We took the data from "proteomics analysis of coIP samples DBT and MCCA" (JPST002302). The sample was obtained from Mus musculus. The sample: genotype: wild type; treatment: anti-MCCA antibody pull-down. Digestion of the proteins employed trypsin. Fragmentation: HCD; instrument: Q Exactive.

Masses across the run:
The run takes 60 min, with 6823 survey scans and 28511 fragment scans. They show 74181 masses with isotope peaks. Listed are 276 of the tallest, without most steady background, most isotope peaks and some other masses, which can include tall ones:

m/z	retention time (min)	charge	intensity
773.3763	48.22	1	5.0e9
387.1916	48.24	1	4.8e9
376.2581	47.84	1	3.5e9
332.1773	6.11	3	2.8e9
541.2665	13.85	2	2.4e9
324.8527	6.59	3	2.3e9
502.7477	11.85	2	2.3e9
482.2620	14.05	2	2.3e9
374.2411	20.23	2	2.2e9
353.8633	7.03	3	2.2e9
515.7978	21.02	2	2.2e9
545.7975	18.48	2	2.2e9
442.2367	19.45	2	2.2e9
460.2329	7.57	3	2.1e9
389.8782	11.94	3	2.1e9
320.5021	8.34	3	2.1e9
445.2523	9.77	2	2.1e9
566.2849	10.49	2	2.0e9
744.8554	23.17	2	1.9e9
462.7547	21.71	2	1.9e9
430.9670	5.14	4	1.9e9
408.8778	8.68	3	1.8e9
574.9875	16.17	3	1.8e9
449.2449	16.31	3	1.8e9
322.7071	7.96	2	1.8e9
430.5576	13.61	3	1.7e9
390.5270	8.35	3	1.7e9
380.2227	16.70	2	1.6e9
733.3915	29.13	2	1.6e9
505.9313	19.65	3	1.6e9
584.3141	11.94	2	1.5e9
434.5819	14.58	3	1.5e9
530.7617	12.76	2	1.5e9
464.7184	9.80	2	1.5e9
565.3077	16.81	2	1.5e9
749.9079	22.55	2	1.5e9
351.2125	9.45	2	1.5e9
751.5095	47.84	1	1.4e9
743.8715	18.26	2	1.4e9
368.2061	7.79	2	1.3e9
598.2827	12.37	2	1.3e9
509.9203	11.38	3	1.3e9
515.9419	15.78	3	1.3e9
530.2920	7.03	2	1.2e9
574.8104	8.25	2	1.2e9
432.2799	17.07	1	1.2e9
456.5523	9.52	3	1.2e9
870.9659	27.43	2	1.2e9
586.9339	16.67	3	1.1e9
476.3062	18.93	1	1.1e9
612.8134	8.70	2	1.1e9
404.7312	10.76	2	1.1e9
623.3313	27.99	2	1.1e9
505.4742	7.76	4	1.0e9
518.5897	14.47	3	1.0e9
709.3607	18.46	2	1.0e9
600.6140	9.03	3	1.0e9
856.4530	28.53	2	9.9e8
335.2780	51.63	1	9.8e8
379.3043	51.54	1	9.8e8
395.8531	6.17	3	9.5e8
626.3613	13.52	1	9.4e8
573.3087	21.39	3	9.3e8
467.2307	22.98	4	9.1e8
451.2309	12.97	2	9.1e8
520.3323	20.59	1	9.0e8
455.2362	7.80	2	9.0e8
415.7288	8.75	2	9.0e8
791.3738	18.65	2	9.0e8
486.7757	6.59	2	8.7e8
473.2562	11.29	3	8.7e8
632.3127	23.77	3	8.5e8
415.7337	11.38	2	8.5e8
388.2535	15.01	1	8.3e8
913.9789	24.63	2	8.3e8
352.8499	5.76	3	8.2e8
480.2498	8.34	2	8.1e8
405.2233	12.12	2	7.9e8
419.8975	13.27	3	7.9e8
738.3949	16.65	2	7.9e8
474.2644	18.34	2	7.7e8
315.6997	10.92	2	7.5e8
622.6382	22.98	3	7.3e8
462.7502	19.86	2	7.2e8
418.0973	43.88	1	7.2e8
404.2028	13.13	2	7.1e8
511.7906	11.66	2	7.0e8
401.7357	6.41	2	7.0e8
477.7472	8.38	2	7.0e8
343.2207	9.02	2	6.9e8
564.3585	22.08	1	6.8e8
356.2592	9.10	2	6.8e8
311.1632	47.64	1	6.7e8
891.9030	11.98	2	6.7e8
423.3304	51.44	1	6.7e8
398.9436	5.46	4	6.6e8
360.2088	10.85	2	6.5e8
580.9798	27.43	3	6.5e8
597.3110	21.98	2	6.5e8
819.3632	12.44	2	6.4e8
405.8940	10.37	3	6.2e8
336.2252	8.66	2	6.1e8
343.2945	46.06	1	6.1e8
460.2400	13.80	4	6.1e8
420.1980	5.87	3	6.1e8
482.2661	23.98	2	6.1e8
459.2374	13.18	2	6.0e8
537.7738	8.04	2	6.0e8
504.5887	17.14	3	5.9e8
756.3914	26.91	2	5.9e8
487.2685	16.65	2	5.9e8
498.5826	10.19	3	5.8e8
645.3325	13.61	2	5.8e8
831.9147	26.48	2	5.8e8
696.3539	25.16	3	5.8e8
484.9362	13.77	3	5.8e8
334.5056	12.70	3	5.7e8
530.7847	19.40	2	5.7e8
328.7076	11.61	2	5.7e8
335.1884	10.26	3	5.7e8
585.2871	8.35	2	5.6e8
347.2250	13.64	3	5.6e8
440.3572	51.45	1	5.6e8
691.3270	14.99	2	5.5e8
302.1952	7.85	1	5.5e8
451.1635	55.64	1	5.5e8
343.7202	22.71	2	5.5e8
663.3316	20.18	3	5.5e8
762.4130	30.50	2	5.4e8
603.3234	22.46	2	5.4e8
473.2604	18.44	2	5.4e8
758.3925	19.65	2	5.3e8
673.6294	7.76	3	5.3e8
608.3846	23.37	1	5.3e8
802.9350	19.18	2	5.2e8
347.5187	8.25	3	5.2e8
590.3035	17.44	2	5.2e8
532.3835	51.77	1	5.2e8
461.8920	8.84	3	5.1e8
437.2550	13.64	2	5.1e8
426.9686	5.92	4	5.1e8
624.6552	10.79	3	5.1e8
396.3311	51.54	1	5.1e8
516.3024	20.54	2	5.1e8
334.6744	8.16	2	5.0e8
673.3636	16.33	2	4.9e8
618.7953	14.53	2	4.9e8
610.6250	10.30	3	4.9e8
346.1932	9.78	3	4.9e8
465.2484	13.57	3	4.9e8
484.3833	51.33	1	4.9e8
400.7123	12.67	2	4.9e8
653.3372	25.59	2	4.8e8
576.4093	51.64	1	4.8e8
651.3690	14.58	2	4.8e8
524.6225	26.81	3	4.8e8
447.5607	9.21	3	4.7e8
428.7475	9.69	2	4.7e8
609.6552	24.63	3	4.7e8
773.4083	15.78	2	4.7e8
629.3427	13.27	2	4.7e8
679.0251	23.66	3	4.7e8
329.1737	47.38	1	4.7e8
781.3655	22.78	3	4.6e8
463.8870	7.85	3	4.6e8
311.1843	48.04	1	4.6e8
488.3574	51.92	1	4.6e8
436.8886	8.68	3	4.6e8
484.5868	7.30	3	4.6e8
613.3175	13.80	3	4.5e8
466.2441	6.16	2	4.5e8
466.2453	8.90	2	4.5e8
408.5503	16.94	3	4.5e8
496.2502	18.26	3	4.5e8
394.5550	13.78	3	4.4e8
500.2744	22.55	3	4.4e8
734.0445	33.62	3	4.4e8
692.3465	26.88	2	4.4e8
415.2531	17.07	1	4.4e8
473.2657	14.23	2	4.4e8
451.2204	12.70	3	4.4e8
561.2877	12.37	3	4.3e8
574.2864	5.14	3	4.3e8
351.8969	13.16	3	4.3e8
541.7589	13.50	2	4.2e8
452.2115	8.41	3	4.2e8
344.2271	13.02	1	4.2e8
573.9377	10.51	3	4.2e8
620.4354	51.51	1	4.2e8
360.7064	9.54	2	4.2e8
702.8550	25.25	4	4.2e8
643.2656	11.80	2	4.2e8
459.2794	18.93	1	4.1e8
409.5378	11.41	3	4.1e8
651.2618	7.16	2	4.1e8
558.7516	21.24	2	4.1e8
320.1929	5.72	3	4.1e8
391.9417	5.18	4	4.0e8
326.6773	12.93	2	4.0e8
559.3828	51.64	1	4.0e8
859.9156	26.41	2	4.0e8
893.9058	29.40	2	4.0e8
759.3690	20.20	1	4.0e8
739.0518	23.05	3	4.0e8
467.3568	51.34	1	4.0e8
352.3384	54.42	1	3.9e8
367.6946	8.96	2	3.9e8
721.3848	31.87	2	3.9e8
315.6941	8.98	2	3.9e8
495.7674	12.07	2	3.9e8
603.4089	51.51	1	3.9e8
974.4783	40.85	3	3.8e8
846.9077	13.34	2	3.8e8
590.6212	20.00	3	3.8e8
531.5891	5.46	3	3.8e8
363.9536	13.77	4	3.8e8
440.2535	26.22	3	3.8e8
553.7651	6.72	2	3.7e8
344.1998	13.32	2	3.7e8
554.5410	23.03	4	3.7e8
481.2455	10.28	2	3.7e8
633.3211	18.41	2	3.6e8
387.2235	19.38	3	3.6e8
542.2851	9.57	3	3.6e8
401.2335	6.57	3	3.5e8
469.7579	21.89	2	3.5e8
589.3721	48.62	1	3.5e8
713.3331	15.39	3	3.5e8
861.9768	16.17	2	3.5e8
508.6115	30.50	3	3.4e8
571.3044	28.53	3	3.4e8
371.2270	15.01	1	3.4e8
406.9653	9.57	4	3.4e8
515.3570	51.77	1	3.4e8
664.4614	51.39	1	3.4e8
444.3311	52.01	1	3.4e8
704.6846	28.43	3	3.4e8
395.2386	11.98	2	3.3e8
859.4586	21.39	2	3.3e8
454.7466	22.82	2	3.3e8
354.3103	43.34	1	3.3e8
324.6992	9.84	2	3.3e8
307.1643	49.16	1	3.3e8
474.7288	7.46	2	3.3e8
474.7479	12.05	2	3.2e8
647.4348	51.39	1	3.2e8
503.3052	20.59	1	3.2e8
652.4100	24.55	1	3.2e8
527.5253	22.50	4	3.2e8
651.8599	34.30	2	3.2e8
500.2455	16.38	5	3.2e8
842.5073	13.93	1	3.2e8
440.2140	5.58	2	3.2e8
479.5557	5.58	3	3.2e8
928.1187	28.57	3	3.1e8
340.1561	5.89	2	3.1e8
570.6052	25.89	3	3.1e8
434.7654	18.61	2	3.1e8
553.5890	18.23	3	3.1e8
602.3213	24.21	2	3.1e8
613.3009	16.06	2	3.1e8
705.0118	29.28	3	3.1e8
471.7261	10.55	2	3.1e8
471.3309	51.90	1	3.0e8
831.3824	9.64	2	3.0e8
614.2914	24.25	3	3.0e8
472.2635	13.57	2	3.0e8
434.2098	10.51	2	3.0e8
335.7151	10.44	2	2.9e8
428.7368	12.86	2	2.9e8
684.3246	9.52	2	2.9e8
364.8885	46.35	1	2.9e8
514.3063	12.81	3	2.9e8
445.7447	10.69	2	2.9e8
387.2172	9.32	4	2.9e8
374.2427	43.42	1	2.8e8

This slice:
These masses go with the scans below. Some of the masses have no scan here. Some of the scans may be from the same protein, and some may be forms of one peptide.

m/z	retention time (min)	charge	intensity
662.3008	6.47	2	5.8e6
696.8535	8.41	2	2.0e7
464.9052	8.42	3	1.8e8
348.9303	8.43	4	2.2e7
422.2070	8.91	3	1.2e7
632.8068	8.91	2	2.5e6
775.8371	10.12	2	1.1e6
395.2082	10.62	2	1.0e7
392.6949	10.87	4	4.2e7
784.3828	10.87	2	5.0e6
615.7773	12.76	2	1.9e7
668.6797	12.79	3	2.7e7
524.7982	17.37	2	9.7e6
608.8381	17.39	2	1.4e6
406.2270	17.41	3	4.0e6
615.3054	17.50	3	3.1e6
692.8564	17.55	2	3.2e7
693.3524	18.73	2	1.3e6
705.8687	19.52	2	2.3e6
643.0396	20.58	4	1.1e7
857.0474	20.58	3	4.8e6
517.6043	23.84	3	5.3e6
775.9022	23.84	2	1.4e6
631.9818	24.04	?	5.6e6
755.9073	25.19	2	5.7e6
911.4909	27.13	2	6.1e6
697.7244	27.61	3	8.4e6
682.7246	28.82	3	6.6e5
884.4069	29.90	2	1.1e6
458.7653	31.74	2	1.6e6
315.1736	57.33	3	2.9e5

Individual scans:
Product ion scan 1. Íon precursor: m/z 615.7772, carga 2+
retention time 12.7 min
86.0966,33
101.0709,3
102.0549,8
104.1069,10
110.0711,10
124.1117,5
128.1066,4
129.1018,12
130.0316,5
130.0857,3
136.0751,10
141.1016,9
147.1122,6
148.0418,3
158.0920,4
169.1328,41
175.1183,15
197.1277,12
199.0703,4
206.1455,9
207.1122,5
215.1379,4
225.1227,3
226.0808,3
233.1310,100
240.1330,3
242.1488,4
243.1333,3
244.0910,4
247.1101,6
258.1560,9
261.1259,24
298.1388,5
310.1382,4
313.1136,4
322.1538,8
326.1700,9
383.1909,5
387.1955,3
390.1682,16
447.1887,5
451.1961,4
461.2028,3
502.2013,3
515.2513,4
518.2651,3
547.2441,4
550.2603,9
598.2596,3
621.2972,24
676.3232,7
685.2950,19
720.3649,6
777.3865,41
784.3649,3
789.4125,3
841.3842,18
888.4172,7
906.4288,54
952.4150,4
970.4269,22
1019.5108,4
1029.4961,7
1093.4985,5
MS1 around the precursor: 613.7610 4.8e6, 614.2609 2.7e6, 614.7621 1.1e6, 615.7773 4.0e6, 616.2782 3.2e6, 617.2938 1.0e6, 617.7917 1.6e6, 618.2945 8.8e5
Explained peaks:
175.1183 y1
322.1538 y2
451.1961 y3
685.2950 y5
784.3649 y6
841.3842 y7
970.4269 y8
261.1259 b2
390.1682 b3
447.1887 b4
158.0920 y1-NH3
258.1560 y2-CH4SO
387.1955 y3-CH4SO
550.2603 y4-CH4SO
621.2972 y5-CH4SO
720.3649 y6-CH4SO
777.3865 y7-CH4SO
906.4288 y8-CH4SO
952.4150 y8-H2O
1019.5108 y9-CH4SO
197.1277 b2-CH4SO
326.1700 b3-CH4SO
383.1909 b4-CH4SO
233.1310 a2
215.1379 int. IE-CO
225.1227 int. IE-H2O
243.1333 int. IE
86.0966 L/I immonium
102.0549 E immonium
136.0751 Y immonium
Assignment: M[Oxidation]IEGVAYEM[Oxidation]R
Confidence: 0.99

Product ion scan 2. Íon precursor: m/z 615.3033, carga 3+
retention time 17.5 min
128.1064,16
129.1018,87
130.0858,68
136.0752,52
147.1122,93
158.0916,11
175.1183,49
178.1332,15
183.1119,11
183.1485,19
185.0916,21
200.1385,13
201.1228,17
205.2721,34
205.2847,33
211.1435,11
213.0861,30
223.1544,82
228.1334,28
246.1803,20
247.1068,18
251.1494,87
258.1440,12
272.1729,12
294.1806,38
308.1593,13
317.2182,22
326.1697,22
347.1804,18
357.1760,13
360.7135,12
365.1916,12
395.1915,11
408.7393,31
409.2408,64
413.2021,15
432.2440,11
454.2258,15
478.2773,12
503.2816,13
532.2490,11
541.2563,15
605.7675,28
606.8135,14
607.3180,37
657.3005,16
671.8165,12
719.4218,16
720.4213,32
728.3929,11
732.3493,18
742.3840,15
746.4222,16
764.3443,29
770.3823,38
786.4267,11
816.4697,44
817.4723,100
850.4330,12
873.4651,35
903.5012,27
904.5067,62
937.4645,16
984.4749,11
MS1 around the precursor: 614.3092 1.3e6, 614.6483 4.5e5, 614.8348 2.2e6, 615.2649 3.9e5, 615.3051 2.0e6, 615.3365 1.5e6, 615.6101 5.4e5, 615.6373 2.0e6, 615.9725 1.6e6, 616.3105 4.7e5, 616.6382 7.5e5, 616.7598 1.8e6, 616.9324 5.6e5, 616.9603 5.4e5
Explained peaks:
147.1122 y1
246.1803 y2
317.2182 y3
432.2440 y4
503.2816 y5
850.4330 y8
937.4645 y9
251.1494 b2
365.1916 b3
478.2773 b4
607.3180 b5
770.3823 b6
454.2258 b7 2+
541.2563 b9 2+
764.3443 b13 2+
129.1018 y1-H2O
130.0858 y1-NH3
873.4651 y9-CH4SO
347.1804 b3-H2O
532.2490 b9-H2O 2+
605.7675 b10-H2O 2+
223.1544 a2
742.3840 a6
357.1760 int. NLE
136.0752 Y immonium
Assignment: HLNLEYHSSM[Oxidation]IADAVK
Confidence: 0.99
Likely interfering peptide: DPISPPGPPVPR, 2+, precursor 614.84. Ions: y1 175.1183, b2 213.0861, y2 272.1729, b3 326.1697, b4 413.2021, y7 719.4218, y8 816.4697, y9 903.5012

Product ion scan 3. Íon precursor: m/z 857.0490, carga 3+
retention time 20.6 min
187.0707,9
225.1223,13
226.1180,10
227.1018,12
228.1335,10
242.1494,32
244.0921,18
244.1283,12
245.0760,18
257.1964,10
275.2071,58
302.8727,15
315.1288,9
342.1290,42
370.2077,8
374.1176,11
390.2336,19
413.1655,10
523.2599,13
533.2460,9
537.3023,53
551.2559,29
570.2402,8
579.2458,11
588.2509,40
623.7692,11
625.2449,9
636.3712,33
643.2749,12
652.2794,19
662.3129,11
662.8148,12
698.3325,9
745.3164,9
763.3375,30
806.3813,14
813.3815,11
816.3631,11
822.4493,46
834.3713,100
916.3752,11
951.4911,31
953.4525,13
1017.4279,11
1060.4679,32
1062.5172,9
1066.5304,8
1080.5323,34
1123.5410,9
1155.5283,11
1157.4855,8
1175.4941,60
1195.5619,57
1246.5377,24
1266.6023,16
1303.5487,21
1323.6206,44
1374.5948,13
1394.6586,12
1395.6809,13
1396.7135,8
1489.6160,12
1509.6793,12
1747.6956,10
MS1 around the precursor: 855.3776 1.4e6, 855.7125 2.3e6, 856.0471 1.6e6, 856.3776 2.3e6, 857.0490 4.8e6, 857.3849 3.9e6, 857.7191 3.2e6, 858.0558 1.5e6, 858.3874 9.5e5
Explained peaks:
275.2071 y2
390.2336 y3
537.3023 y4
636.3712 y5
822.4493 y6
951.4911 y7
1080.5323 y8
1195.5619 y9
1266.6023 y10
1323.6206 y11
662.3129 y11 2+
1394.6586 y12
1509.6793 y13
551.2559 b6
763.3375 b8
834.3713 b9
1060.4679 b11
1175.4941 b12
588.2509 b12 2+
1246.5377 b13
623.7692 b13 2+
1303.5487 b14
652.2794 b14 2+
1374.5948 b15
1489.6160 b16
745.3164 b16 2+
1747.6956 b18
257.1964 y2-H2O
1062.5172 y8-H2O
533.2460 b6-H2O
816.3631 b9-H2O
1157.4855 b12-H2O
579.2458 b12-H2O 2+
643.2749 b14-H2O 2+
523.2599 a6
806.3813 a9
187.0707 int. DA
227.1018 int. PE
244.0921 int. DAG
244.1283 int. DK
245.0760 int. ED
315.1288 int. DAGA
342.1290 int. PED
374.1176 int. DEE
413.1655 int. DAPE
625.2449 int. PDAPED
662.8148 y11 2+ 13C
Assignment: ASTGPHPDAPEDAGADEEWVFDKK
Confidence: 0.99

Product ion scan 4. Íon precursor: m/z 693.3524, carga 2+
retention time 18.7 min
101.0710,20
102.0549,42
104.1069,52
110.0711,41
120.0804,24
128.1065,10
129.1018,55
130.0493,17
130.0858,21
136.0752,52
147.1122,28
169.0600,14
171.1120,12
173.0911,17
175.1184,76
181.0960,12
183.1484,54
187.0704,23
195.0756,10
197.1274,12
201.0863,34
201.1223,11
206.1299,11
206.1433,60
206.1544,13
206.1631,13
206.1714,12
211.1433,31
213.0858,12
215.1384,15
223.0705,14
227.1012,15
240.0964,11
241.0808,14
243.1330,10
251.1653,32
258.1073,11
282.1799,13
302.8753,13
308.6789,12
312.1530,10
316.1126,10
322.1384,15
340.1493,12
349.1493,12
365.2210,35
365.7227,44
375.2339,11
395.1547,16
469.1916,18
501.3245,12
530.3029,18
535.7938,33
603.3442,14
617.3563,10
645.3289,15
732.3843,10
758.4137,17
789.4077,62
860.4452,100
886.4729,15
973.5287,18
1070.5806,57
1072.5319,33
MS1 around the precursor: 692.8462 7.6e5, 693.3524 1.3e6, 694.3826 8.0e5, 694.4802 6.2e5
Explained peaks:
175.1184 y1
375.2339 y3
603.3442 y5
732.3843 y6
789.4077 y7
860.4452 y8
973.5287 y9
1070.5806 y10
535.7938 y10 2+
187.0704 b2
316.1126 b3
169.0600 b2-H2O
395.1547 b4-H2O
102.0549 a1
240.0964 int. AGE-H2O
258.1073 int. AGE
282.1799 int. PLA
Assignment: EGQ[Deamidated]PLAGEEVSIR
Confidence: 0.90

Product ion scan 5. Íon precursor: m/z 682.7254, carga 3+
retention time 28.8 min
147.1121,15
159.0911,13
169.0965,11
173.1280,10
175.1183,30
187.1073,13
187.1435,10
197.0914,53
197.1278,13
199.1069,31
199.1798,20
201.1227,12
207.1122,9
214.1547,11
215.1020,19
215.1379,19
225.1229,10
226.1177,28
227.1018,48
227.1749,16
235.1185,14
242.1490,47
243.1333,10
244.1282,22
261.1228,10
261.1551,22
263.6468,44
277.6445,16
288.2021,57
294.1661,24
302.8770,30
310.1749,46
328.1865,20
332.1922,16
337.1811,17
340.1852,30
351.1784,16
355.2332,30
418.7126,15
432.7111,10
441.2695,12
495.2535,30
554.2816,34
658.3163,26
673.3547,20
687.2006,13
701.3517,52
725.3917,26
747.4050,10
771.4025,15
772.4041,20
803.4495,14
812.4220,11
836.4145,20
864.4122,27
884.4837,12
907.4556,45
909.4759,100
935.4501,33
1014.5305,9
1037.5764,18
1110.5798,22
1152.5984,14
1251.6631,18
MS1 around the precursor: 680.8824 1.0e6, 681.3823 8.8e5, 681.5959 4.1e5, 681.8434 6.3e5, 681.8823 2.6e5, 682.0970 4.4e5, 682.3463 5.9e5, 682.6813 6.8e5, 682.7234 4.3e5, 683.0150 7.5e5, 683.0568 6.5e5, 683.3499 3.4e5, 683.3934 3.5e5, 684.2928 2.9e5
Explained peaks:
175.1183 y1
288.2021 y2
725.3917 y6
812.4220 y7
909.4759 y8
1037.5764 y9
1152.5984 y10
1251.6631 y11
803.4495 y14 2+
215.1020 b2
328.1865 b3
441.2695 b4
197.0914 b2-H2O
310.1749 b3-H2O
187.1073 a2
355.2332 int. ILQ
Assignment: [Acetyl]-ATLILQIVDKPSPPQDIR
Confidence: 0.85

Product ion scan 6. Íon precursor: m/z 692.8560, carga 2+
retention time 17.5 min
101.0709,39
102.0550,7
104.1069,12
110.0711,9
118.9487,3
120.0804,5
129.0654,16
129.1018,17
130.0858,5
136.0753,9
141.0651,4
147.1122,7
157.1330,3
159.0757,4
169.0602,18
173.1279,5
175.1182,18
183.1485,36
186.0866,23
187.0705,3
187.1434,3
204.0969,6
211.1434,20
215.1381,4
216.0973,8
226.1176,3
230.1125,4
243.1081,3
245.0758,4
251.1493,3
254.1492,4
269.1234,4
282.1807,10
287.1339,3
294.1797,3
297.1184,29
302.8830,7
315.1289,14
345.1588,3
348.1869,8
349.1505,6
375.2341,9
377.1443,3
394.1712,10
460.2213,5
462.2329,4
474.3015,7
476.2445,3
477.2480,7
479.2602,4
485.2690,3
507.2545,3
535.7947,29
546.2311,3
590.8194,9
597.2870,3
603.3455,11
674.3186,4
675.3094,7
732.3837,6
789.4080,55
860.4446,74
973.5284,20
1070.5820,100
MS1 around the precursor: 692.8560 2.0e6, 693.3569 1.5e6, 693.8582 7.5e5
Compared with scan 4, this peptide measures about 0.99 Da lighter. Shared peaks include scan 4's y3, y5, y6, y7, y8, y9, y10 and y10 2+. Moved by the same mass: scan 4's b3 to 315.1289.
Explained peaks:
175.1182 y1
375.2341 y3
474.3015 y4
603.3455 y5
732.3837 y6
789.4080 y7
860.4446 y8
973.5284 y9
1070.5820 y10
535.7947 y10 2+
187.0705 b2
315.1289 b3
590.8194 y11-H2O 2+
169.0602 b2-H2O
297.1184 b3-H2O
394.1712 b4-H2O
507.2545 b5-H2O
102.0550 a1
159.0757 a2
287.1339 a3
129.0654 int. AG
183.1485 int. PL-CO
186.0866 int. GQ
211.1434 int. PL
226.1176 int. QP
282.1807 int. PLA
597.2870 int. PLAGEE
101.0709 Q immonium
Assignment: EGQPLAGEEVSIR
Confidence: 0.99

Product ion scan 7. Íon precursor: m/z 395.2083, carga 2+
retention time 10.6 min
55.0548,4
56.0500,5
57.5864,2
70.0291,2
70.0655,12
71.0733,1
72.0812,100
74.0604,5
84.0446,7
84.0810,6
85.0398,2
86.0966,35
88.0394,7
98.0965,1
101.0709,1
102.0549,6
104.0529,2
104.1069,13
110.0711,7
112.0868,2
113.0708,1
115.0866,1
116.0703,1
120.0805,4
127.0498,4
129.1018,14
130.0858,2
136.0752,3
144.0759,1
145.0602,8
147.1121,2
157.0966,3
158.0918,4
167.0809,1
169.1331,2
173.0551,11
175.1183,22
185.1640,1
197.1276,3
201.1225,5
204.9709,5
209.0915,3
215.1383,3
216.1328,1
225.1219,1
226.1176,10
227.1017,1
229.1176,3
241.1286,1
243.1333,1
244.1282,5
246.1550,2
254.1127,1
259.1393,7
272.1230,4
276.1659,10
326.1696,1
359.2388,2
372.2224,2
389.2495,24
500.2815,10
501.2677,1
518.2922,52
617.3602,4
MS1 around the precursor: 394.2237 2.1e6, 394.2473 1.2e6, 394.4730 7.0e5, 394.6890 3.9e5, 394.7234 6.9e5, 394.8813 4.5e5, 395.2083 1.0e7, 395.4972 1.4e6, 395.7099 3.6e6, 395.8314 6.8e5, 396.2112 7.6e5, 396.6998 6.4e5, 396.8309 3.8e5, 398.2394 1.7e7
Explained peaks:
175.1183 y1
276.1659 y2
389.2495 y3
518.2922 y4
617.3602 y5
173.0551 b2
272.1230 b3
158.0918 y1-NH3
259.1393 y2-NH3
372.2224 y3-NH3
500.2815 y4-H2O
501.2677 y4-NH3
254.1127 b3-H2O
88.0394 a1
145.0602 a2
244.1282 a3
129.1018 int. GV-CO
157.0966 int. GV
197.1276 int. LT-H2O
201.1225 int. VE-CO
215.1383 int. LT
225.1219 int. EL-H2O
229.1176 int. VE
243.1333 int. EL
72.0812 V immonium
74.0604 T immonium
84.0446 E-H2O immonium
86.0966 L/I immonium
102.0549 E immonium
112.0868 R-NH3 immonium
Assignment: DGVELTR
Confidence: 0.99

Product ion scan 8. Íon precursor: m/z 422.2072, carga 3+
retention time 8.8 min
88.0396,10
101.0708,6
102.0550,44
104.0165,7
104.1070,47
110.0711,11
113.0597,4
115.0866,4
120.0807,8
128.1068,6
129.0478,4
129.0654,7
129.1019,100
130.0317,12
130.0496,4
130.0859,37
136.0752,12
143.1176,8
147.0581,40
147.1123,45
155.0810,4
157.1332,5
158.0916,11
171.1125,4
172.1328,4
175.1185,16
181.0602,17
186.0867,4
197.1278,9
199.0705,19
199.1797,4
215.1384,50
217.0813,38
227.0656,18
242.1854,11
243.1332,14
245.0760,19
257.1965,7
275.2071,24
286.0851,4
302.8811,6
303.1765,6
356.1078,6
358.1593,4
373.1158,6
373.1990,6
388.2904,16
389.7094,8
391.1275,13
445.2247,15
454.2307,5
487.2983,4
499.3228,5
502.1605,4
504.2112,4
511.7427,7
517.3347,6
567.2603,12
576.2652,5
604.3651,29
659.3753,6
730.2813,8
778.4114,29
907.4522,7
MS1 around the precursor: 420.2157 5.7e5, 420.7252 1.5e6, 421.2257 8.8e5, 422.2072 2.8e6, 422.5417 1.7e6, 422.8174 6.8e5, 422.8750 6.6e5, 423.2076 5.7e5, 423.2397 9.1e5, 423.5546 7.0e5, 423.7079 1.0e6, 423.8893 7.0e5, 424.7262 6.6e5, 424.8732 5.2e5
Explained peaks:
147.1123 y1
275.2071 y2
388.2904 y3
517.3347 y4
778.4114 y6
389.7094 y6 2+
907.4522 y7
454.2307 y7 2+
511.7427 y8 2+
576.2652 y9 2+
243.1332 b2
358.1593 b3
129.1019 y1-H2O
130.0859 y1-NH3
257.1965 y2-H2O
499.3228 y4-H2O
445.2247 y7-H2O 2+
567.2603 y9-H2O 2+
215.1384 a2
373.1158 int. EC[Carbamidomethyl]T-H2O
391.1275 int. EC[Carbamidomethyl]T
504.2112 int. C[Carbamidomethyl]TEL
88.0396 D immonium
102.0550 E immonium
Assignment: LEDEC[Carbamidomethyl]TELKK
Confidence: 0.99

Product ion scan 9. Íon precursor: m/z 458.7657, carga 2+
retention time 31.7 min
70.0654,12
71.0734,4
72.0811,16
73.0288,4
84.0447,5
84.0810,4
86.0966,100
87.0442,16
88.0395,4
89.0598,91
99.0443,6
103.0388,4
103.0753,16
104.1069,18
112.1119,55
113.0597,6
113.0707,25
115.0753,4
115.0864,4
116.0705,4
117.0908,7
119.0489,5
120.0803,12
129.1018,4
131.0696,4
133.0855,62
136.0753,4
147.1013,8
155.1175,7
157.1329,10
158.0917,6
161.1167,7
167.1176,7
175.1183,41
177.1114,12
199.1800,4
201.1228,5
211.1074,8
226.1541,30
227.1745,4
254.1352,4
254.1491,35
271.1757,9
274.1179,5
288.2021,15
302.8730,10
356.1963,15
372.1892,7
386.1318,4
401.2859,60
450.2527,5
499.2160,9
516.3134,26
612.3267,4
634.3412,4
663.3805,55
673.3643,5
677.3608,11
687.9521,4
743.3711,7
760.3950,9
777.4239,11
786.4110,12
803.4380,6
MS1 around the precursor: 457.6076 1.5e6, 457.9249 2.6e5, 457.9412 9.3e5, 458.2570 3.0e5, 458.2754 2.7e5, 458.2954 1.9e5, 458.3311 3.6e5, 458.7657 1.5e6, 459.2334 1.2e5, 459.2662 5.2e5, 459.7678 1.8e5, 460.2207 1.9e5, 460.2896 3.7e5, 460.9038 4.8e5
Explained peaks:
175.1183 y1
288.2021 y2
401.2859 y3
516.3134 y4
663.3805 y5
777.4239 y6
254.1491 b2
158.0917 y1-NH3
271.1757 y2-NH3
760.3950 y6-NH3
499.2160 b4-NH3
112.1119 a1
226.1541 a2
450.2527 prec-NH3 2+
199.1800 int. LL-CO
227.1745 int. LL
86.0966 L/I immonium
88.0395 D immonium
120.0803 F immonium
Assignment: [Delta:H(2)C(2)]-LNFDLLR
Confidence: 0.85

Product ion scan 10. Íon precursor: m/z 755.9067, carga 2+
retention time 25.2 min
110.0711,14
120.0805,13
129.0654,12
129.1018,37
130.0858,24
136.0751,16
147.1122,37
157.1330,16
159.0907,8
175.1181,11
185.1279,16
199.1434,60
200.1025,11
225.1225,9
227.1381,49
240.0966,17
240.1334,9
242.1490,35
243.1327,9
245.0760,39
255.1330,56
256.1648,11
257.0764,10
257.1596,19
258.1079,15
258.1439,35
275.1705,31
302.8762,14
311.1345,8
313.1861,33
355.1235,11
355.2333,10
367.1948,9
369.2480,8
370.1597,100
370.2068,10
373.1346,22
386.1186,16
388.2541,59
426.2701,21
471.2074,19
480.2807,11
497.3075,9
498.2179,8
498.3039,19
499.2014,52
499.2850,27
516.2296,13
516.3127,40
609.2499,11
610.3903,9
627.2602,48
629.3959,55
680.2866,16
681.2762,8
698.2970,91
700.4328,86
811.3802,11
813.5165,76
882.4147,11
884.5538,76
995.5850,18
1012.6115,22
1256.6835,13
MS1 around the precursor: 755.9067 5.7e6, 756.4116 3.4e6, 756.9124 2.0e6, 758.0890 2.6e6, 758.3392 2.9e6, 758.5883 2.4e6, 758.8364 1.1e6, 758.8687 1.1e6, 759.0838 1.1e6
Explained peaks:
147.1122 y1
275.1705 y2
388.2541 y3
516.3127 y4
884.5538 y8
1012.6115 y9
1256.6835 y11
255.1330 b2
370.1597 b3
499.2014 b4
627.2602 b5
129.1018 y1-H2O
130.0858 y1-NH3
257.1596 y2-H2O
258.1439 y2-NH3
498.3039 y4-H2O
499.2850 y4-NH3
995.5850 y9-NH3
609.2499 b5-H2O
227.1381 a2
471.2074 a4
240.0966 int. EQ-H2O
242.1490 int. QL
245.0760 int. ED
256.1648 int. VGV
258.1079 int. EQ
355.1235 int. DEQ-H2O
369.2480 int. LVGV
370.2068 int. QLQ
373.1346 int. DEQ
Assignment: [Delta:H(2)C(2)]-VEDEQLVGVQLQK
Confidence: 0.90

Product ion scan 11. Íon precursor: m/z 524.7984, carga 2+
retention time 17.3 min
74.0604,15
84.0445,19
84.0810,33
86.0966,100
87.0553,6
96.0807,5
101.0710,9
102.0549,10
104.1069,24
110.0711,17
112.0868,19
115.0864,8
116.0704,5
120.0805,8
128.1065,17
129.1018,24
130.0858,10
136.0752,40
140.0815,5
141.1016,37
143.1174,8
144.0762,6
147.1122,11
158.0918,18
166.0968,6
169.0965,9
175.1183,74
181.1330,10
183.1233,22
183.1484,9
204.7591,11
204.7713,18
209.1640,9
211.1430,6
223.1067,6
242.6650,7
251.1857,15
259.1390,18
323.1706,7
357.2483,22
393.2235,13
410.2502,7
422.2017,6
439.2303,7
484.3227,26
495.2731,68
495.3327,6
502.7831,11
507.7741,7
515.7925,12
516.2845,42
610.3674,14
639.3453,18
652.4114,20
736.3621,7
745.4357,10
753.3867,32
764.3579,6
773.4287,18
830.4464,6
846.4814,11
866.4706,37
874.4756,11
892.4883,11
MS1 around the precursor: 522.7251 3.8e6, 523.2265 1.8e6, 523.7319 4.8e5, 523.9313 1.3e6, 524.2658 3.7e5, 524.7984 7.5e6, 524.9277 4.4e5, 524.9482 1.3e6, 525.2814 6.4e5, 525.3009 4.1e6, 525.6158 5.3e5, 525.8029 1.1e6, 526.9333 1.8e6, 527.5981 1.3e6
Explained peaks:
175.1183 y1
773.4287 y6
745.4357 b6
874.4756 b7
158.0918 y1-NH3
259.1390 b2-NH3
846.4814 a7
515.7925 prec-H2O 2+
516.2845 prec-NH3 2+
84.0445 E-H2O immonium
84.0810 K-NH3 immonium
86.0966 L/I immonium
102.0549 E immonium
112.0868 R-NH3 immonium
120.0805 F immonium
Assignment: KFREAIER
Confidence: 0.60
Other possibilities: RGPLTFTTR (confidence 0.10)
More than one peptide fits the precursor and some of the fragments.

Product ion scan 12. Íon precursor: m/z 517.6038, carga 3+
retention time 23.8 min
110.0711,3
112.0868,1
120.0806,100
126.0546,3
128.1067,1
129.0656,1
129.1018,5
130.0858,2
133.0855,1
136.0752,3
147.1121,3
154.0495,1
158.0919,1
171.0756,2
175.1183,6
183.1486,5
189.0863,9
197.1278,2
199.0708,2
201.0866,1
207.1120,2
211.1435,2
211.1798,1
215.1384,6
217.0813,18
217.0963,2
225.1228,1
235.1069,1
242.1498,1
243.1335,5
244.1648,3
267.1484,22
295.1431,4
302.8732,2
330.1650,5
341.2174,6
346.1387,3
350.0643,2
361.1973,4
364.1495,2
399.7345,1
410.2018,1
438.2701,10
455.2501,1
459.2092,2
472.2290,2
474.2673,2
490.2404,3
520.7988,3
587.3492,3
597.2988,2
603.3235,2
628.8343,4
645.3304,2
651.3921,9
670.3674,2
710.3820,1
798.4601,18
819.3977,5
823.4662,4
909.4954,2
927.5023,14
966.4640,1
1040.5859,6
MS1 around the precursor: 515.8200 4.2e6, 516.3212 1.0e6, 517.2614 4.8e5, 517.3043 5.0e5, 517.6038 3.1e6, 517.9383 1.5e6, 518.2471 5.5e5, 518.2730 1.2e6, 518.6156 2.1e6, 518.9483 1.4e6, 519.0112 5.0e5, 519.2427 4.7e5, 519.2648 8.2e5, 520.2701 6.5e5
Explained peaks:
147.1121 y1
244.1648 y2
341.2174 y3
438.2701 y4
651.3921 y6
798.4601 y7
399.7345 y7 2+
927.5023 y8
1040.5859 y9
520.7988 y9 2+
628.8343 y11 2+
295.1431 b2
129.1018 y1-H2O
130.0858 y1-NH3
909.4954 y8-H2O
455.2501 y8-H2O 2+
267.1484 a2
189.0863 int. SE-CO
199.0708 int. SE-H2O
207.1120 int. FS-CO
215.1384 int. EL-CO
217.0813 int. SE
217.0963 int. FS-H2O
225.1228 int. EL-H2O
235.1069 int. FS
243.1335 int. EL
330.1650 int. SEL
346.1387 int. FSE-H2O
361.1973 int. FGR
364.1495 int. FSE
459.2092 int. SELE
490.2404 int. EFGR
112.0868 R-NH3 immonium
120.0806 F immonium
Assignment: FFSELEFGRPPPK
Confidence: 0.99

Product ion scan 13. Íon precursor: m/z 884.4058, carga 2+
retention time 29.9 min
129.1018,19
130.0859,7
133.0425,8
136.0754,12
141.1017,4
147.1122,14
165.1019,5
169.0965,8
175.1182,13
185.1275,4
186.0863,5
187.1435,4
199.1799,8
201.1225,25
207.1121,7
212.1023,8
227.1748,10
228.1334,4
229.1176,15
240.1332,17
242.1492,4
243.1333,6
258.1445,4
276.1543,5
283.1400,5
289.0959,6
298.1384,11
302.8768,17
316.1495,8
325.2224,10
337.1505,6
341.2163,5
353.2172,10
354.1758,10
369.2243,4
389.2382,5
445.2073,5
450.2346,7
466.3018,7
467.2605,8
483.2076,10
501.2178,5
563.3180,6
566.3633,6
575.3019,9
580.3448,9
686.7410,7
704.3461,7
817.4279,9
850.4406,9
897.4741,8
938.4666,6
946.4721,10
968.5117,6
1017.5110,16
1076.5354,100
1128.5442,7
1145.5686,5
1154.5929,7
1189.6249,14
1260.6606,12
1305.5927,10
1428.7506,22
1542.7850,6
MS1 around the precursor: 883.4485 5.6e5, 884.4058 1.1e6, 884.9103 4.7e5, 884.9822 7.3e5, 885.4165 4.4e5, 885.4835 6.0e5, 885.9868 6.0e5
Explained peaks:
147.1122 y1
276.1543 y2
389.2382 y3
575.3019 y5
704.3461 y6
817.4279 y7
946.4721 y8
1017.5110 y9
1145.5686 y10
1305.5927 y11
229.1176 b2
316.1495 b3
129.1018 y1-H2O
130.0859 y1-NH3
258.1445 y2-H2O
1128.5442 y10-NH3
298.1384 b3-H2O
445.2073 b4-H2O
201.1225 a2
133.0425 C(cam) immonium
Assignment: DLSFC[Carbamidomethyl]QAELEADLEK
Confidence: 0.99

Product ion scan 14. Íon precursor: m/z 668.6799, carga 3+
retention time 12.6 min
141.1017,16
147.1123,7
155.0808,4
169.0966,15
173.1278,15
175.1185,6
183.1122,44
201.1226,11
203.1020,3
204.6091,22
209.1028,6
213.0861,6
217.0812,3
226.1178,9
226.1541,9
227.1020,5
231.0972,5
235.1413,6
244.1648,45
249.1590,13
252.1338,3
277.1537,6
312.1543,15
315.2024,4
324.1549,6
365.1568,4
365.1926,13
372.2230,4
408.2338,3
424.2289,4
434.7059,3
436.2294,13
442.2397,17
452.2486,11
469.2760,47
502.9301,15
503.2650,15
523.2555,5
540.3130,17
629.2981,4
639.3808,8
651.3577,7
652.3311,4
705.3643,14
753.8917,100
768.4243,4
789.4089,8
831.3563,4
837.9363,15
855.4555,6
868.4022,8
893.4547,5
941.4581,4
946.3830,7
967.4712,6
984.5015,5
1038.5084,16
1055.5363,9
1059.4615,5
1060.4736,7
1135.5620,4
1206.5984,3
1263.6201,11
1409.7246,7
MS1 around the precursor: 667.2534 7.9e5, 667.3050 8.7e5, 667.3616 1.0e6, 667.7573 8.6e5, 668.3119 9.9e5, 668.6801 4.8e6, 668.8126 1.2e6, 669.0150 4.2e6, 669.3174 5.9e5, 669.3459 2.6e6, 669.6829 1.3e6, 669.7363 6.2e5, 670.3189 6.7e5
Explained peaks:
147.1123 y1
244.1648 y2
315.2024 y3
372.2230 y4
469.2760 y5
235.1413 y5 2+
540.3130 y6
639.3808 y7
768.4243 y8
855.4555 y9
984.5015 y10
1055.5363 y11
1409.7246 y14
705.3643 y14 2+
753.8917 y15 2+
789.4089 y16 2+
837.9363 y17 2+
201.1226 b2
226.1541 y2-H2O
452.2486 y5-NH3
967.4712 y10-NH3
1038.5084 y11-NH3
893.4547 y18-H2O 2+
183.1122 b2-H2O
312.1543 b3-H2O
173.1278 a2
141.1017 int. PA-CO
155.0808 int. PG
169.0966 int. PA
203.1020 int. TE-CO
213.0861 int. TE-H2O
217.0812 int. ES
226.1178 int. APG
227.1020 int. EP
231.0972 int. TE
324.1549 int. PPE
652.3311 int. PPEKAE
Assignment: VTEPAPPEKAESEVAPGAPK
Confidence: 0.99

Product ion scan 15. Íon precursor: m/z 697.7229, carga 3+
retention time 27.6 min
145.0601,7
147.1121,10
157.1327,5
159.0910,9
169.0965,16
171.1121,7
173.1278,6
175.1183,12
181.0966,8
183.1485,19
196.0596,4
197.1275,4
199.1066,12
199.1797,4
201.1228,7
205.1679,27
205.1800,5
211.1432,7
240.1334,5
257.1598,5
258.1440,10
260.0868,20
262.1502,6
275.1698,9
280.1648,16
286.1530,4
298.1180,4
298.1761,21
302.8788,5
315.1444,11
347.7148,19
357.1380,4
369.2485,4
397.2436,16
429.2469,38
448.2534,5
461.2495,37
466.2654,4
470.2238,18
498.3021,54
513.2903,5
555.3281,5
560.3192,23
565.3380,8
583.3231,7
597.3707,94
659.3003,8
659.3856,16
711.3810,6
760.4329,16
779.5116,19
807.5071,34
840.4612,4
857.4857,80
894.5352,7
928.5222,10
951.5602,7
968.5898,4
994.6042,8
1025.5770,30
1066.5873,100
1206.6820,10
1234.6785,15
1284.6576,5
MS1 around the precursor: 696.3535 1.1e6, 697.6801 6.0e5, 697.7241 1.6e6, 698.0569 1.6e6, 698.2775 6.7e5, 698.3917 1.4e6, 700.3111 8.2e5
Explained peaks:
147.1121 y1
275.1698 y2
461.2495 y3
560.3192 y4
659.3856 y5
760.4329 y6
857.4857 y7
429.2469 y7 2+
928.5222 y8
1025.5770 y9
513.2903 y9 2+
1284.6576 y12
498.3021 b4
597.3707 b5
347.7148 b6 2+
807.5071 b7
894.5352 b8
951.5602 b9
1066.5873 b10
1234.6785 b12
257.1598 y2-H2O
258.1440 y2-NH3
840.4612 y7-NH3
779.5116 a7
1206.6820 a12
145.0601 int. SG
169.0965 int. PA
171.1121 int. PT-CO
173.1278 int. IS-CO
181.0966 int. PT-H2O
183.1485 int. PI-CO
197.1275 int. VP
199.1066 int. PT
201.1228 int. IS
211.1432 int. PI
260.0868 int. SGD
280.1648 int. PIS-H2O
286.1530 int. VW
298.1761 int. PIS
315.1444 int. WQ
357.1380 int. SGDP
397.2436 int. VPIS
466.2654 int. PAPTV
470.2238 int. PISGD
583.3231 int. PTVVW
711.3810 int. PTVVWQ
159.0910 W immonium
Assignment: LRLDVPISGDPAPTVVWQK
Confidence: 0.99

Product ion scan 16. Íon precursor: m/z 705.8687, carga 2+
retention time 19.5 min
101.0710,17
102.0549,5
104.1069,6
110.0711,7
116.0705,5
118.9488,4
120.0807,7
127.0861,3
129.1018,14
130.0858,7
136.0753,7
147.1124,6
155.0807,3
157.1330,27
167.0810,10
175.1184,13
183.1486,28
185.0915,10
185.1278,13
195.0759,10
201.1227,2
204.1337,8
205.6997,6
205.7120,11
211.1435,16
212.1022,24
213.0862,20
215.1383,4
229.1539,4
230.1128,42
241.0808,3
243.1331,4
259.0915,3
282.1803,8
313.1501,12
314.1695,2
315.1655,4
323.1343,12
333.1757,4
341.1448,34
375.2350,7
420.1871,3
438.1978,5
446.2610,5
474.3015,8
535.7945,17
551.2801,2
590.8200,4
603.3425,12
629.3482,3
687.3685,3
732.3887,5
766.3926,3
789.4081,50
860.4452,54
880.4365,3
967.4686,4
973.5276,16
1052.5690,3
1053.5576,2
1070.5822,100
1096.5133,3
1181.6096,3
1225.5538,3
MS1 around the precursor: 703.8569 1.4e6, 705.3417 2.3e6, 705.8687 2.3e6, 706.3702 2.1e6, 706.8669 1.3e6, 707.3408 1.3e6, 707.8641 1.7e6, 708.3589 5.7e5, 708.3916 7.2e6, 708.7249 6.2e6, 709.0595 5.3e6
Compared with scan 6, this peptide measures about 26.03 Da heavier. The peaks in common include that scan's y4, y5, y6, y7, y8, y9, y10 and y10 2+. Moved by the same mass: that scan's b3 to 341.1448.
Explained peaks:
175.1184 y1
375.2350 y3
474.3015 y4
603.3425 y5
732.3887 y6
789.4081 y7
860.4452 y8
973.5276 y9
1070.5822 y10
535.7945 y10 2+
213.0862 b2
341.1448 b3
438.1978 b4
551.2801 b5
1052.5690 y10-H2O
1053.5576 y10-NH3
1181.6096 y11-NH3
590.8200 y11-H2O 2+
195.0759 b2-H2O
323.1343 b3-H2O
420.1871 b4-H2O
185.0915 a2
313.1501 a3
157.1330 int. LA-CO
183.1486 int. PL-CO
185.1278 int. LA
201.1227 int. SI
211.1435 int. PL
241.0808 int. EE-H2O
259.0915 int. EE
282.1803 int. PLA
101.0710 Q immonium
102.0549 E immonium
Assignment: [Delta:H(2)C(2)]-EGQPLAGEEVSIR
Confidence: 0.80

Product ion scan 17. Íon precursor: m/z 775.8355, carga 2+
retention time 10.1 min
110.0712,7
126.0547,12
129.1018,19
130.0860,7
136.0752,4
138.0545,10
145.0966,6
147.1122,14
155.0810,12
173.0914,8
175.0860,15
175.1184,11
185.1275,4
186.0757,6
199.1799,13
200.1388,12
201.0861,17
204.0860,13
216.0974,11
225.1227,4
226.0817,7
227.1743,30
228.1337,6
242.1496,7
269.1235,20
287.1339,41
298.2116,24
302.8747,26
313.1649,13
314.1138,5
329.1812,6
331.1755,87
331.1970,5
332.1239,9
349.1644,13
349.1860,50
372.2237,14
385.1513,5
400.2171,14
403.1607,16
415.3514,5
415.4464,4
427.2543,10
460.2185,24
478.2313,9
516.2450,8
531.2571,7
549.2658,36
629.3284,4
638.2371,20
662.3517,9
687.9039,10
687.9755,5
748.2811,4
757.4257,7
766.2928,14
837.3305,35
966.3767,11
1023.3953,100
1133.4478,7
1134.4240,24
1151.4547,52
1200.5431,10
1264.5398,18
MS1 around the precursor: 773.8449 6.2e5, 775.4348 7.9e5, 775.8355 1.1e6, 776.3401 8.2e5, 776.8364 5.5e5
Explained peaks:
175.1184 y1
349.1644 y2
638.2371 y4
766.2928 y5
837.3305 y6
966.3767 y7
1023.3953 y8
1151.4547 y9
1264.5398 y10
173.0914 b2
287.1339 b3
400.2171 b4
748.2811 y5-H2O
1133.4478 y9-H2O
1134.4240 y9-NH3
155.0810 b2-H2O
269.1235 b3-H2O
145.0966 a2
372.2237 a4
329.1812 int. TNL
Assignment: ATNLQGEAQC[Carbamidomethyl]EC[Propionamide]R
Confidence: 0.90

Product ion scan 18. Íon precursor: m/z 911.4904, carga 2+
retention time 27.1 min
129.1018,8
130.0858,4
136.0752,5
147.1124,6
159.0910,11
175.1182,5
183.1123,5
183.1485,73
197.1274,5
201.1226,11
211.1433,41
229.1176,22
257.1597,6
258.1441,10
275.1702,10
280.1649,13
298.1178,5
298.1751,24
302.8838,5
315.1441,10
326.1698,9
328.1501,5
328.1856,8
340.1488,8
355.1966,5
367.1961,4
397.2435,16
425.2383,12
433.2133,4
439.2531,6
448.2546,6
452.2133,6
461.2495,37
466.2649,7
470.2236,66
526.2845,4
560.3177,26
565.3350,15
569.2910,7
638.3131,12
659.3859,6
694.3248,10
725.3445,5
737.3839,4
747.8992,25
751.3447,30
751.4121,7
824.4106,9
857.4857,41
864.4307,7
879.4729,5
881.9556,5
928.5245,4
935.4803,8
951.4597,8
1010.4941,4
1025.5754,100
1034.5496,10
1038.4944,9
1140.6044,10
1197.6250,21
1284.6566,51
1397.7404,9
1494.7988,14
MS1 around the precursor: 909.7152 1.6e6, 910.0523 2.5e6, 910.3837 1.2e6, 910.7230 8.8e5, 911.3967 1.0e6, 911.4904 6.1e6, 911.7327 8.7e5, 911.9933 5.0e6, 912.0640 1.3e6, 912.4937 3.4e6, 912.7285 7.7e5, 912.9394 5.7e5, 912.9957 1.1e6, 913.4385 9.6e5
Against scan 15, this peptide measures about 269.18 Da lighter. Shared peaks include scan 15's y2, y3, y4, y5, y7, y8, y9 and y12. Shifted by that mass: scan 15's b4 to 229.1176 (b2 here), b5 to 328.1856 (b3 here).
Explained peaks:
147.1124 y1
275.1702 y2
461.2495 y3
560.3177 y4
659.3859 y5
857.4857 y7
928.5245 y8
1025.5754 y9
1140.6044 y10
1197.6250 y11
1284.6566 y12
1397.7404 y13
1494.7988 y14
747.8992 y14 2+
229.1176 b2
328.1856 b3
425.2383 b4
129.1018 y1-H2O
130.0858 y1-NH3
257.1597 y2-H2O
258.1441 y2-NH3
201.1226 a2
397.2435 a4
183.1485 int. PI-CO
197.1274 int. VP
211.1433 int. PI
280.1649 int. PIS-H2O
298.1751 int. PIS
315.1441 int. WQ
355.1966 int. PISG
367.1961 int. PAPT
466.2649 int. PAPTV
470.2236 int. PISGD
565.3350 int. PAPTVV
159.0910 W immonium
Assignment: LDVPISGDPAPTVVWQK
Confidence: 0.99

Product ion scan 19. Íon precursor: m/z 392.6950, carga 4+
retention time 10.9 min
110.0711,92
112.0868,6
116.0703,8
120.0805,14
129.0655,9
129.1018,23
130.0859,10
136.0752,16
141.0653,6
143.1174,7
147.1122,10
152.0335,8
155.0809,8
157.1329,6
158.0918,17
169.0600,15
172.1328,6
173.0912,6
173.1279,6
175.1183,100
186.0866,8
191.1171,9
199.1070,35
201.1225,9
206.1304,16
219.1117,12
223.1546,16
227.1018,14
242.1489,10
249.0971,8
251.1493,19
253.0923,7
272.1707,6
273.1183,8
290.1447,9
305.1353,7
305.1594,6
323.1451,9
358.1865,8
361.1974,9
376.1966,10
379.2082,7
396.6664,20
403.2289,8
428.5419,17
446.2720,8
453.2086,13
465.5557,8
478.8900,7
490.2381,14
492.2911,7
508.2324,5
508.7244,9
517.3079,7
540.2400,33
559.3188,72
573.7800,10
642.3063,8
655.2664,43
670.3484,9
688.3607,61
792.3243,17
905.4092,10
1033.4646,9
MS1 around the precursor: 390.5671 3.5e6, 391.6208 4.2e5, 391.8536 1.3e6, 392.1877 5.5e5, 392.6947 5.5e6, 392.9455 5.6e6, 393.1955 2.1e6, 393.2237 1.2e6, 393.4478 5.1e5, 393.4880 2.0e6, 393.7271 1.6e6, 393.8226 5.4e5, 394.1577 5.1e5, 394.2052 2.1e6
Explained peaks:
175.1183 y1
290.1447 y2
453.2086 y3
540.2400 y4
655.2664 y5
792.3243 y6
396.6664 y6 2+
905.4092 y7
1033.4646 y8
573.7800 y9 2+
642.3063 y10 2+
428.5419 y10 3+
490.2381 y12 3+
158.0918 y1-NH3
273.1183 y2-NH3
508.2324 y8-H2O 2+
508.7244 y8-NH3 2+
129.1018 a2
186.0866 int. GQ
223.1546 int. HL-CO
242.1489 int. LQ
251.1493 int. HL
253.0923 int. HD
323.1451 int. GQH
379.2082 int. QHL
492.2911 int. HLQL
110.0711 H immonium
112.0868 R-NH3 immonium
136.0752 Y immonium
Assignment: VGQHLQLHDSYDR
Confidence: 0.99

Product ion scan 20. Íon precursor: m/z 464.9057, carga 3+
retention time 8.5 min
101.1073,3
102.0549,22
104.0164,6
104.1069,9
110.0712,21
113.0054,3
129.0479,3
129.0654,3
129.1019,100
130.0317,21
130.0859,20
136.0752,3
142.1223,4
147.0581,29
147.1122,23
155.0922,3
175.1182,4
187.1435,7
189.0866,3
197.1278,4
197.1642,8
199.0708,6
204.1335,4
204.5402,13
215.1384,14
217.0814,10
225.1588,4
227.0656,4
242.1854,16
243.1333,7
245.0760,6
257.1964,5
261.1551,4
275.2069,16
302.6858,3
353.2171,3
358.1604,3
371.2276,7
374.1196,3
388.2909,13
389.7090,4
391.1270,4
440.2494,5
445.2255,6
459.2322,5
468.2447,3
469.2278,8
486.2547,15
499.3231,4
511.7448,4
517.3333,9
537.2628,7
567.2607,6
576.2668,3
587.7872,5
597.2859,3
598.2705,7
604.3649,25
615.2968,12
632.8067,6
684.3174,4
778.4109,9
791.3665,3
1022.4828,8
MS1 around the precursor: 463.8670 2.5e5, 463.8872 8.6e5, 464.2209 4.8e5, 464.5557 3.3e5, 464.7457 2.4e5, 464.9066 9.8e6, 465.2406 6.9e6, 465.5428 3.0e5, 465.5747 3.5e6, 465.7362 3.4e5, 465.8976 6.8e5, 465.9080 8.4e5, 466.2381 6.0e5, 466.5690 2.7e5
Against scan 8, this peptide measures about 128.10 Da heavier. Shared peaks include scan 8's y1, y2, y3, y4, y6, y6 2+, y8 2+ and y9 2+. Moved by the same mass: scan 8's b2 to 371.2276 (b3 here), b3 to 486.2547 (b4 here).
Explained peaks:
147.1122 y1
275.2069 y2
388.2909 y3
517.3333 y4
778.4109 y6
389.7090 y6 2+
1022.4828 y8
511.7448 y8 2+
576.2668 y9 2+
632.8067 y10 2+
242.1854 b2
371.2276 b3
486.2547 b4
615.2968 b5
129.1019 y1-H2O
130.0859 y1-NH3
257.1964 y2-H2O
499.3231 y4-H2O
445.2255 y7-H2O 2+
567.2607 y9-H2O 2+
225.1588 b2-NH3
353.2171 b3-H2O
468.2447 b4-H2O
469.2278 b4-NH3
597.2859 b5-H2O
598.2705 b5-NH3
101.1073 a1
459.2322 prec-NH3 3+
358.1604 int. LED
374.1196 int. EDE
391.1270 int. EC[Carbamidomethyl]T
102.0549 E immonium
Assignment: KLEDEC[Carbamidomethyl]TELKK
Confidence: 0.99

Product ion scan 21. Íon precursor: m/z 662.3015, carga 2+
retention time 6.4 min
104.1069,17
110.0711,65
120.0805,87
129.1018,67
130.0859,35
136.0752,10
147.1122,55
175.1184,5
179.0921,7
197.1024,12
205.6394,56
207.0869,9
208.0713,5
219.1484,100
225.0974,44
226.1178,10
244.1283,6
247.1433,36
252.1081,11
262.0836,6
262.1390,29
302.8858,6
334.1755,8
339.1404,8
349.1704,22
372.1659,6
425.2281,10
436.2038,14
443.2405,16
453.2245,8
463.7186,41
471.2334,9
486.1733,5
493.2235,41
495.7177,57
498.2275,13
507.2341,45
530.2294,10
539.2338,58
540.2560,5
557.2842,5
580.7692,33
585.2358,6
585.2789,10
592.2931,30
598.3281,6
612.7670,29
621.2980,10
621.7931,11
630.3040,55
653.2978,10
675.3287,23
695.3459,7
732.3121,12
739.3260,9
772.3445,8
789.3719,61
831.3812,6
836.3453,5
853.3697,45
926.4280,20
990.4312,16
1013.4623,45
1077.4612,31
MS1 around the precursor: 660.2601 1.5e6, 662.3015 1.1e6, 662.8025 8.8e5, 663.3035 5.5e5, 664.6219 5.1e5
Explained peaks:
147.1122 y1
262.1390 y2
349.1704 y3
436.2038 y4
493.2235 y5
592.2931 y6
739.3260 y7
853.3697 y8
990.4312 y9
495.7177 y9 2+
1077.4612 y10
539.2338 y10 2+
612.7670 y11 2+
247.1433 b2
334.1755 b3
471.2334 b4
585.2789 b5
732.3121 b6
831.3812 b7
129.1018 y1-H2O
130.0859 y1-NH3
244.1283 y2-H2O
675.3287 y7-CH4SO
789.3719 y8-CH4SO
836.3453 y8-NH3
926.4280 y9-CH4SO
463.7186 y9-CH4SO 2+
1013.4623 y10-CH4SO
507.2341 y10-CH4SO 2+
530.2294 y10-H2O 2+
580.7692 y11-CH4SO 2+
453.2245 b4-H2O
219.1484 a2
443.2405 a4
557.2842 a5
630.3040 prec-CH4SO 2+
653.2978 prec-H2O 2+
197.1024 int. SH-CO
207.0869 int. SH-H2O
225.0974 int. SH
252.1081 int. HN
262.0836 int. NM[Oxidation]
339.1404 int. SHN
372.1659 int. FSH
486.1733 int. SHNM[Oxidation]
110.0711 H immonium
120.0805 F immonium
Assignment: VFSHNM[Oxidation]VGSSDK
Confidence: 0.99

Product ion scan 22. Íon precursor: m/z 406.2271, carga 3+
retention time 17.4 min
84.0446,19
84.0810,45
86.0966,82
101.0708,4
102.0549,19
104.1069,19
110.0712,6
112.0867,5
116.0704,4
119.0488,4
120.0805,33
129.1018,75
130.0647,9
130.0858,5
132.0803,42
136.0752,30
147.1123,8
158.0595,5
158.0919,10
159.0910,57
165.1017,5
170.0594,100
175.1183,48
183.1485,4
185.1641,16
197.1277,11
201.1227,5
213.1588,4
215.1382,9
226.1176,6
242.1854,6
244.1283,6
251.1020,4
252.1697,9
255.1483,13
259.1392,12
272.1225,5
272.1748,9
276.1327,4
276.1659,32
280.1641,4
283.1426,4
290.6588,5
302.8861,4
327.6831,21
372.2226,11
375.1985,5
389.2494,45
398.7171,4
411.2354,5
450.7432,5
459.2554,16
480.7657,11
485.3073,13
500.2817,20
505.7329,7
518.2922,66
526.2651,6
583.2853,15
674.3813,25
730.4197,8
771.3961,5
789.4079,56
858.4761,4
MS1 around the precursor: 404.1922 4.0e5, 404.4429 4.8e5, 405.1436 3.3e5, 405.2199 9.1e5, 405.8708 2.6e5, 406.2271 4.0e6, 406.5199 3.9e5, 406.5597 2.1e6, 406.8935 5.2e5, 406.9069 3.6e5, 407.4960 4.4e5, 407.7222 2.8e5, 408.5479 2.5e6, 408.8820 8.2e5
Against scan 7, the neutral mass is about 427.26 Da heavier. Recurring here: that scan's y1, y2, y3 and y4.
Explained peaks:
175.1183 y1
276.1659 y2
389.2494 y3
518.2922 y4
674.3813 y6
789.4079 y7
459.2554 y8 2+
158.0919 y1-NH3
259.1392 y2-NH3
372.2226 y3-NH3
500.2817 y4-H2O
771.3961 y7-H2O
450.7432 y8-NH3 2+
411.2354 b3-NH3
526.2651 b4-NH3
583.2853 b5-NH3
272.1748 a2
197.1277 int. LT-H2O
215.1382 int. LT
242.1854 int. LK
244.1283 int. KD
272.1225 int. DGV
84.0446 E-H2O immonium
84.0810 K-NH3 immonium
86.0966 L/I immonium
102.0549 E immonium
112.0867 R-NH3 immonium
159.0910 W immonium
Assignment: WLKDGVELTR
Confidence: 0.99

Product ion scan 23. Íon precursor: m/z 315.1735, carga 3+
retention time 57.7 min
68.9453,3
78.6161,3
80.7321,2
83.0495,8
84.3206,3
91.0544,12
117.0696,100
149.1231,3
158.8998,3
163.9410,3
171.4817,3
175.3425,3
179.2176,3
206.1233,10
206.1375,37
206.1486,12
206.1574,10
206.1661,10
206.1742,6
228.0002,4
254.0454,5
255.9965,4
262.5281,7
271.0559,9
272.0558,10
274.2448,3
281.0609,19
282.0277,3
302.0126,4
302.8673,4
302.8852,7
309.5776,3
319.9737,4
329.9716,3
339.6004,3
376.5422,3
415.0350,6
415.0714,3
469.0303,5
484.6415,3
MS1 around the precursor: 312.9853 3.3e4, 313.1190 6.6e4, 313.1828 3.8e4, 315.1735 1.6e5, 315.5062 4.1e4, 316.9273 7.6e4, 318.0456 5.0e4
Explained peaks: no ion series assigned
Assignment: no confident match

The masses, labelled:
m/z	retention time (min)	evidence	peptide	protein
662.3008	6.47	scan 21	VFSHNM[Oxidation]VGSSDK	Mybpc3
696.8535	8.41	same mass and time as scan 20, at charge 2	KLEDEC[Carbamidomethyl]TELKK	Myh7b
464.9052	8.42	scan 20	KLEDEC[Carbamidomethyl]TELKK	Myh7b
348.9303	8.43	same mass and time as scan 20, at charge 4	KLEDEC[Carbamidomethyl]TELKK	Myh7b
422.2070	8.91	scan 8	LEDEC[Carbamidomethyl]TELKK	Myh7b
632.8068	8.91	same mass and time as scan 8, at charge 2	LEDEC[Carbamidomethyl]TELKK	Myh7b
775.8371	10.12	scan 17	ATNLQGEAQC[Carbamidomethyl]EC[Propionamide]R	Mybpc3
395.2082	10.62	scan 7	DGVELTR	Mybpc3
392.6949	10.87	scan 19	VGQHLQLHDSYDR	Mybpc3
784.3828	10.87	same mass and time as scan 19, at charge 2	VGQHLQLHDSYDR	Mybpc3
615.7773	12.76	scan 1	M[Oxidation]IEGVAYEM[Oxidation]R	Mybpc3
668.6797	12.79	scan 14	VTEPAPPEKAESEVAPGAPK	a variant or close relative of Mybpc3
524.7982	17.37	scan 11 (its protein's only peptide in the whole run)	KFREAIER (uncertain)	Ribc1, if the peptide is right (rests on one peptide)
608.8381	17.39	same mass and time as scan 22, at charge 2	WLKDGVELTR	Mybpc3
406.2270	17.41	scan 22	WLKDGVELTR	Mybpc3
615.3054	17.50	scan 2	HLNLEYHSSM[Oxidation]IADAVK	Idh3b
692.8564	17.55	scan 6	EGQPLAGEEVSIR	Mybpc3
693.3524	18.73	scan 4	EGQ[Deamidated]PLAGEEVSIR	Mybpc3
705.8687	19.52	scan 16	[Delta:H(2)C(2)]-EGQPLAGEEVSIR (uncertain)	Mybpc3, if the peptide is right
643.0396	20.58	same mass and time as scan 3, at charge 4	ASTGPHPDAPEDAGADEEWVFDKK	a variant or close relative of Mybpc3
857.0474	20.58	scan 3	ASTGPHPDAPEDAGADEEWVFDKK	a variant or close relative of Mybpc3
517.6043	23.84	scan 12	FFSELEFGRPPPK	a variant or close relative of Sorbs1
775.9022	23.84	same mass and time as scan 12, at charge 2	FFSELEFGRPPPK	a variant or close relative of Sorbs1
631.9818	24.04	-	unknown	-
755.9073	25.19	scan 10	[Delta:H(2)C(2)]-VEDEQLVGVQLQK	Myh7b
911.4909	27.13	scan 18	LDVPISGDPAPTVVWQK	Mybpc3
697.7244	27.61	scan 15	LRLDVPISGDPAPTVVWQK	Mybpc3
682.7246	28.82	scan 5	[Acetyl]-ATLILQIVDKPSPPQDIR	Mybpc3
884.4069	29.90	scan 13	DLSFC[Carbamidomethyl]QAELEADLEK	Sorbs1
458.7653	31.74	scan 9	[Delta:H(2)C(2)]-LNFDLLR	Mybpc3
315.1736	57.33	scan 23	unknown	-

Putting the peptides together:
- Scans 1, 3, 4, 5, 6, 7, 9, 14, 15, 17, 18, 19, 21 and 22: 13 peptides of Myosin-binding protein C, cardiac-type (Mybpc3, O70468) or of its close relatives. Scan 16 may belong here too.
- Scans 8, 10 and 20: 3 peptides of Myosin-7B (Myh7b, A2AQP0). These scans cover residues 949-959 and 1101-1113 of its 1941 residues.
- Scans 12 and 13: 2 peptides of Sorbin and SH3 domain-containing protein 1 (Sorbs1, Q62417) or of its close relatives.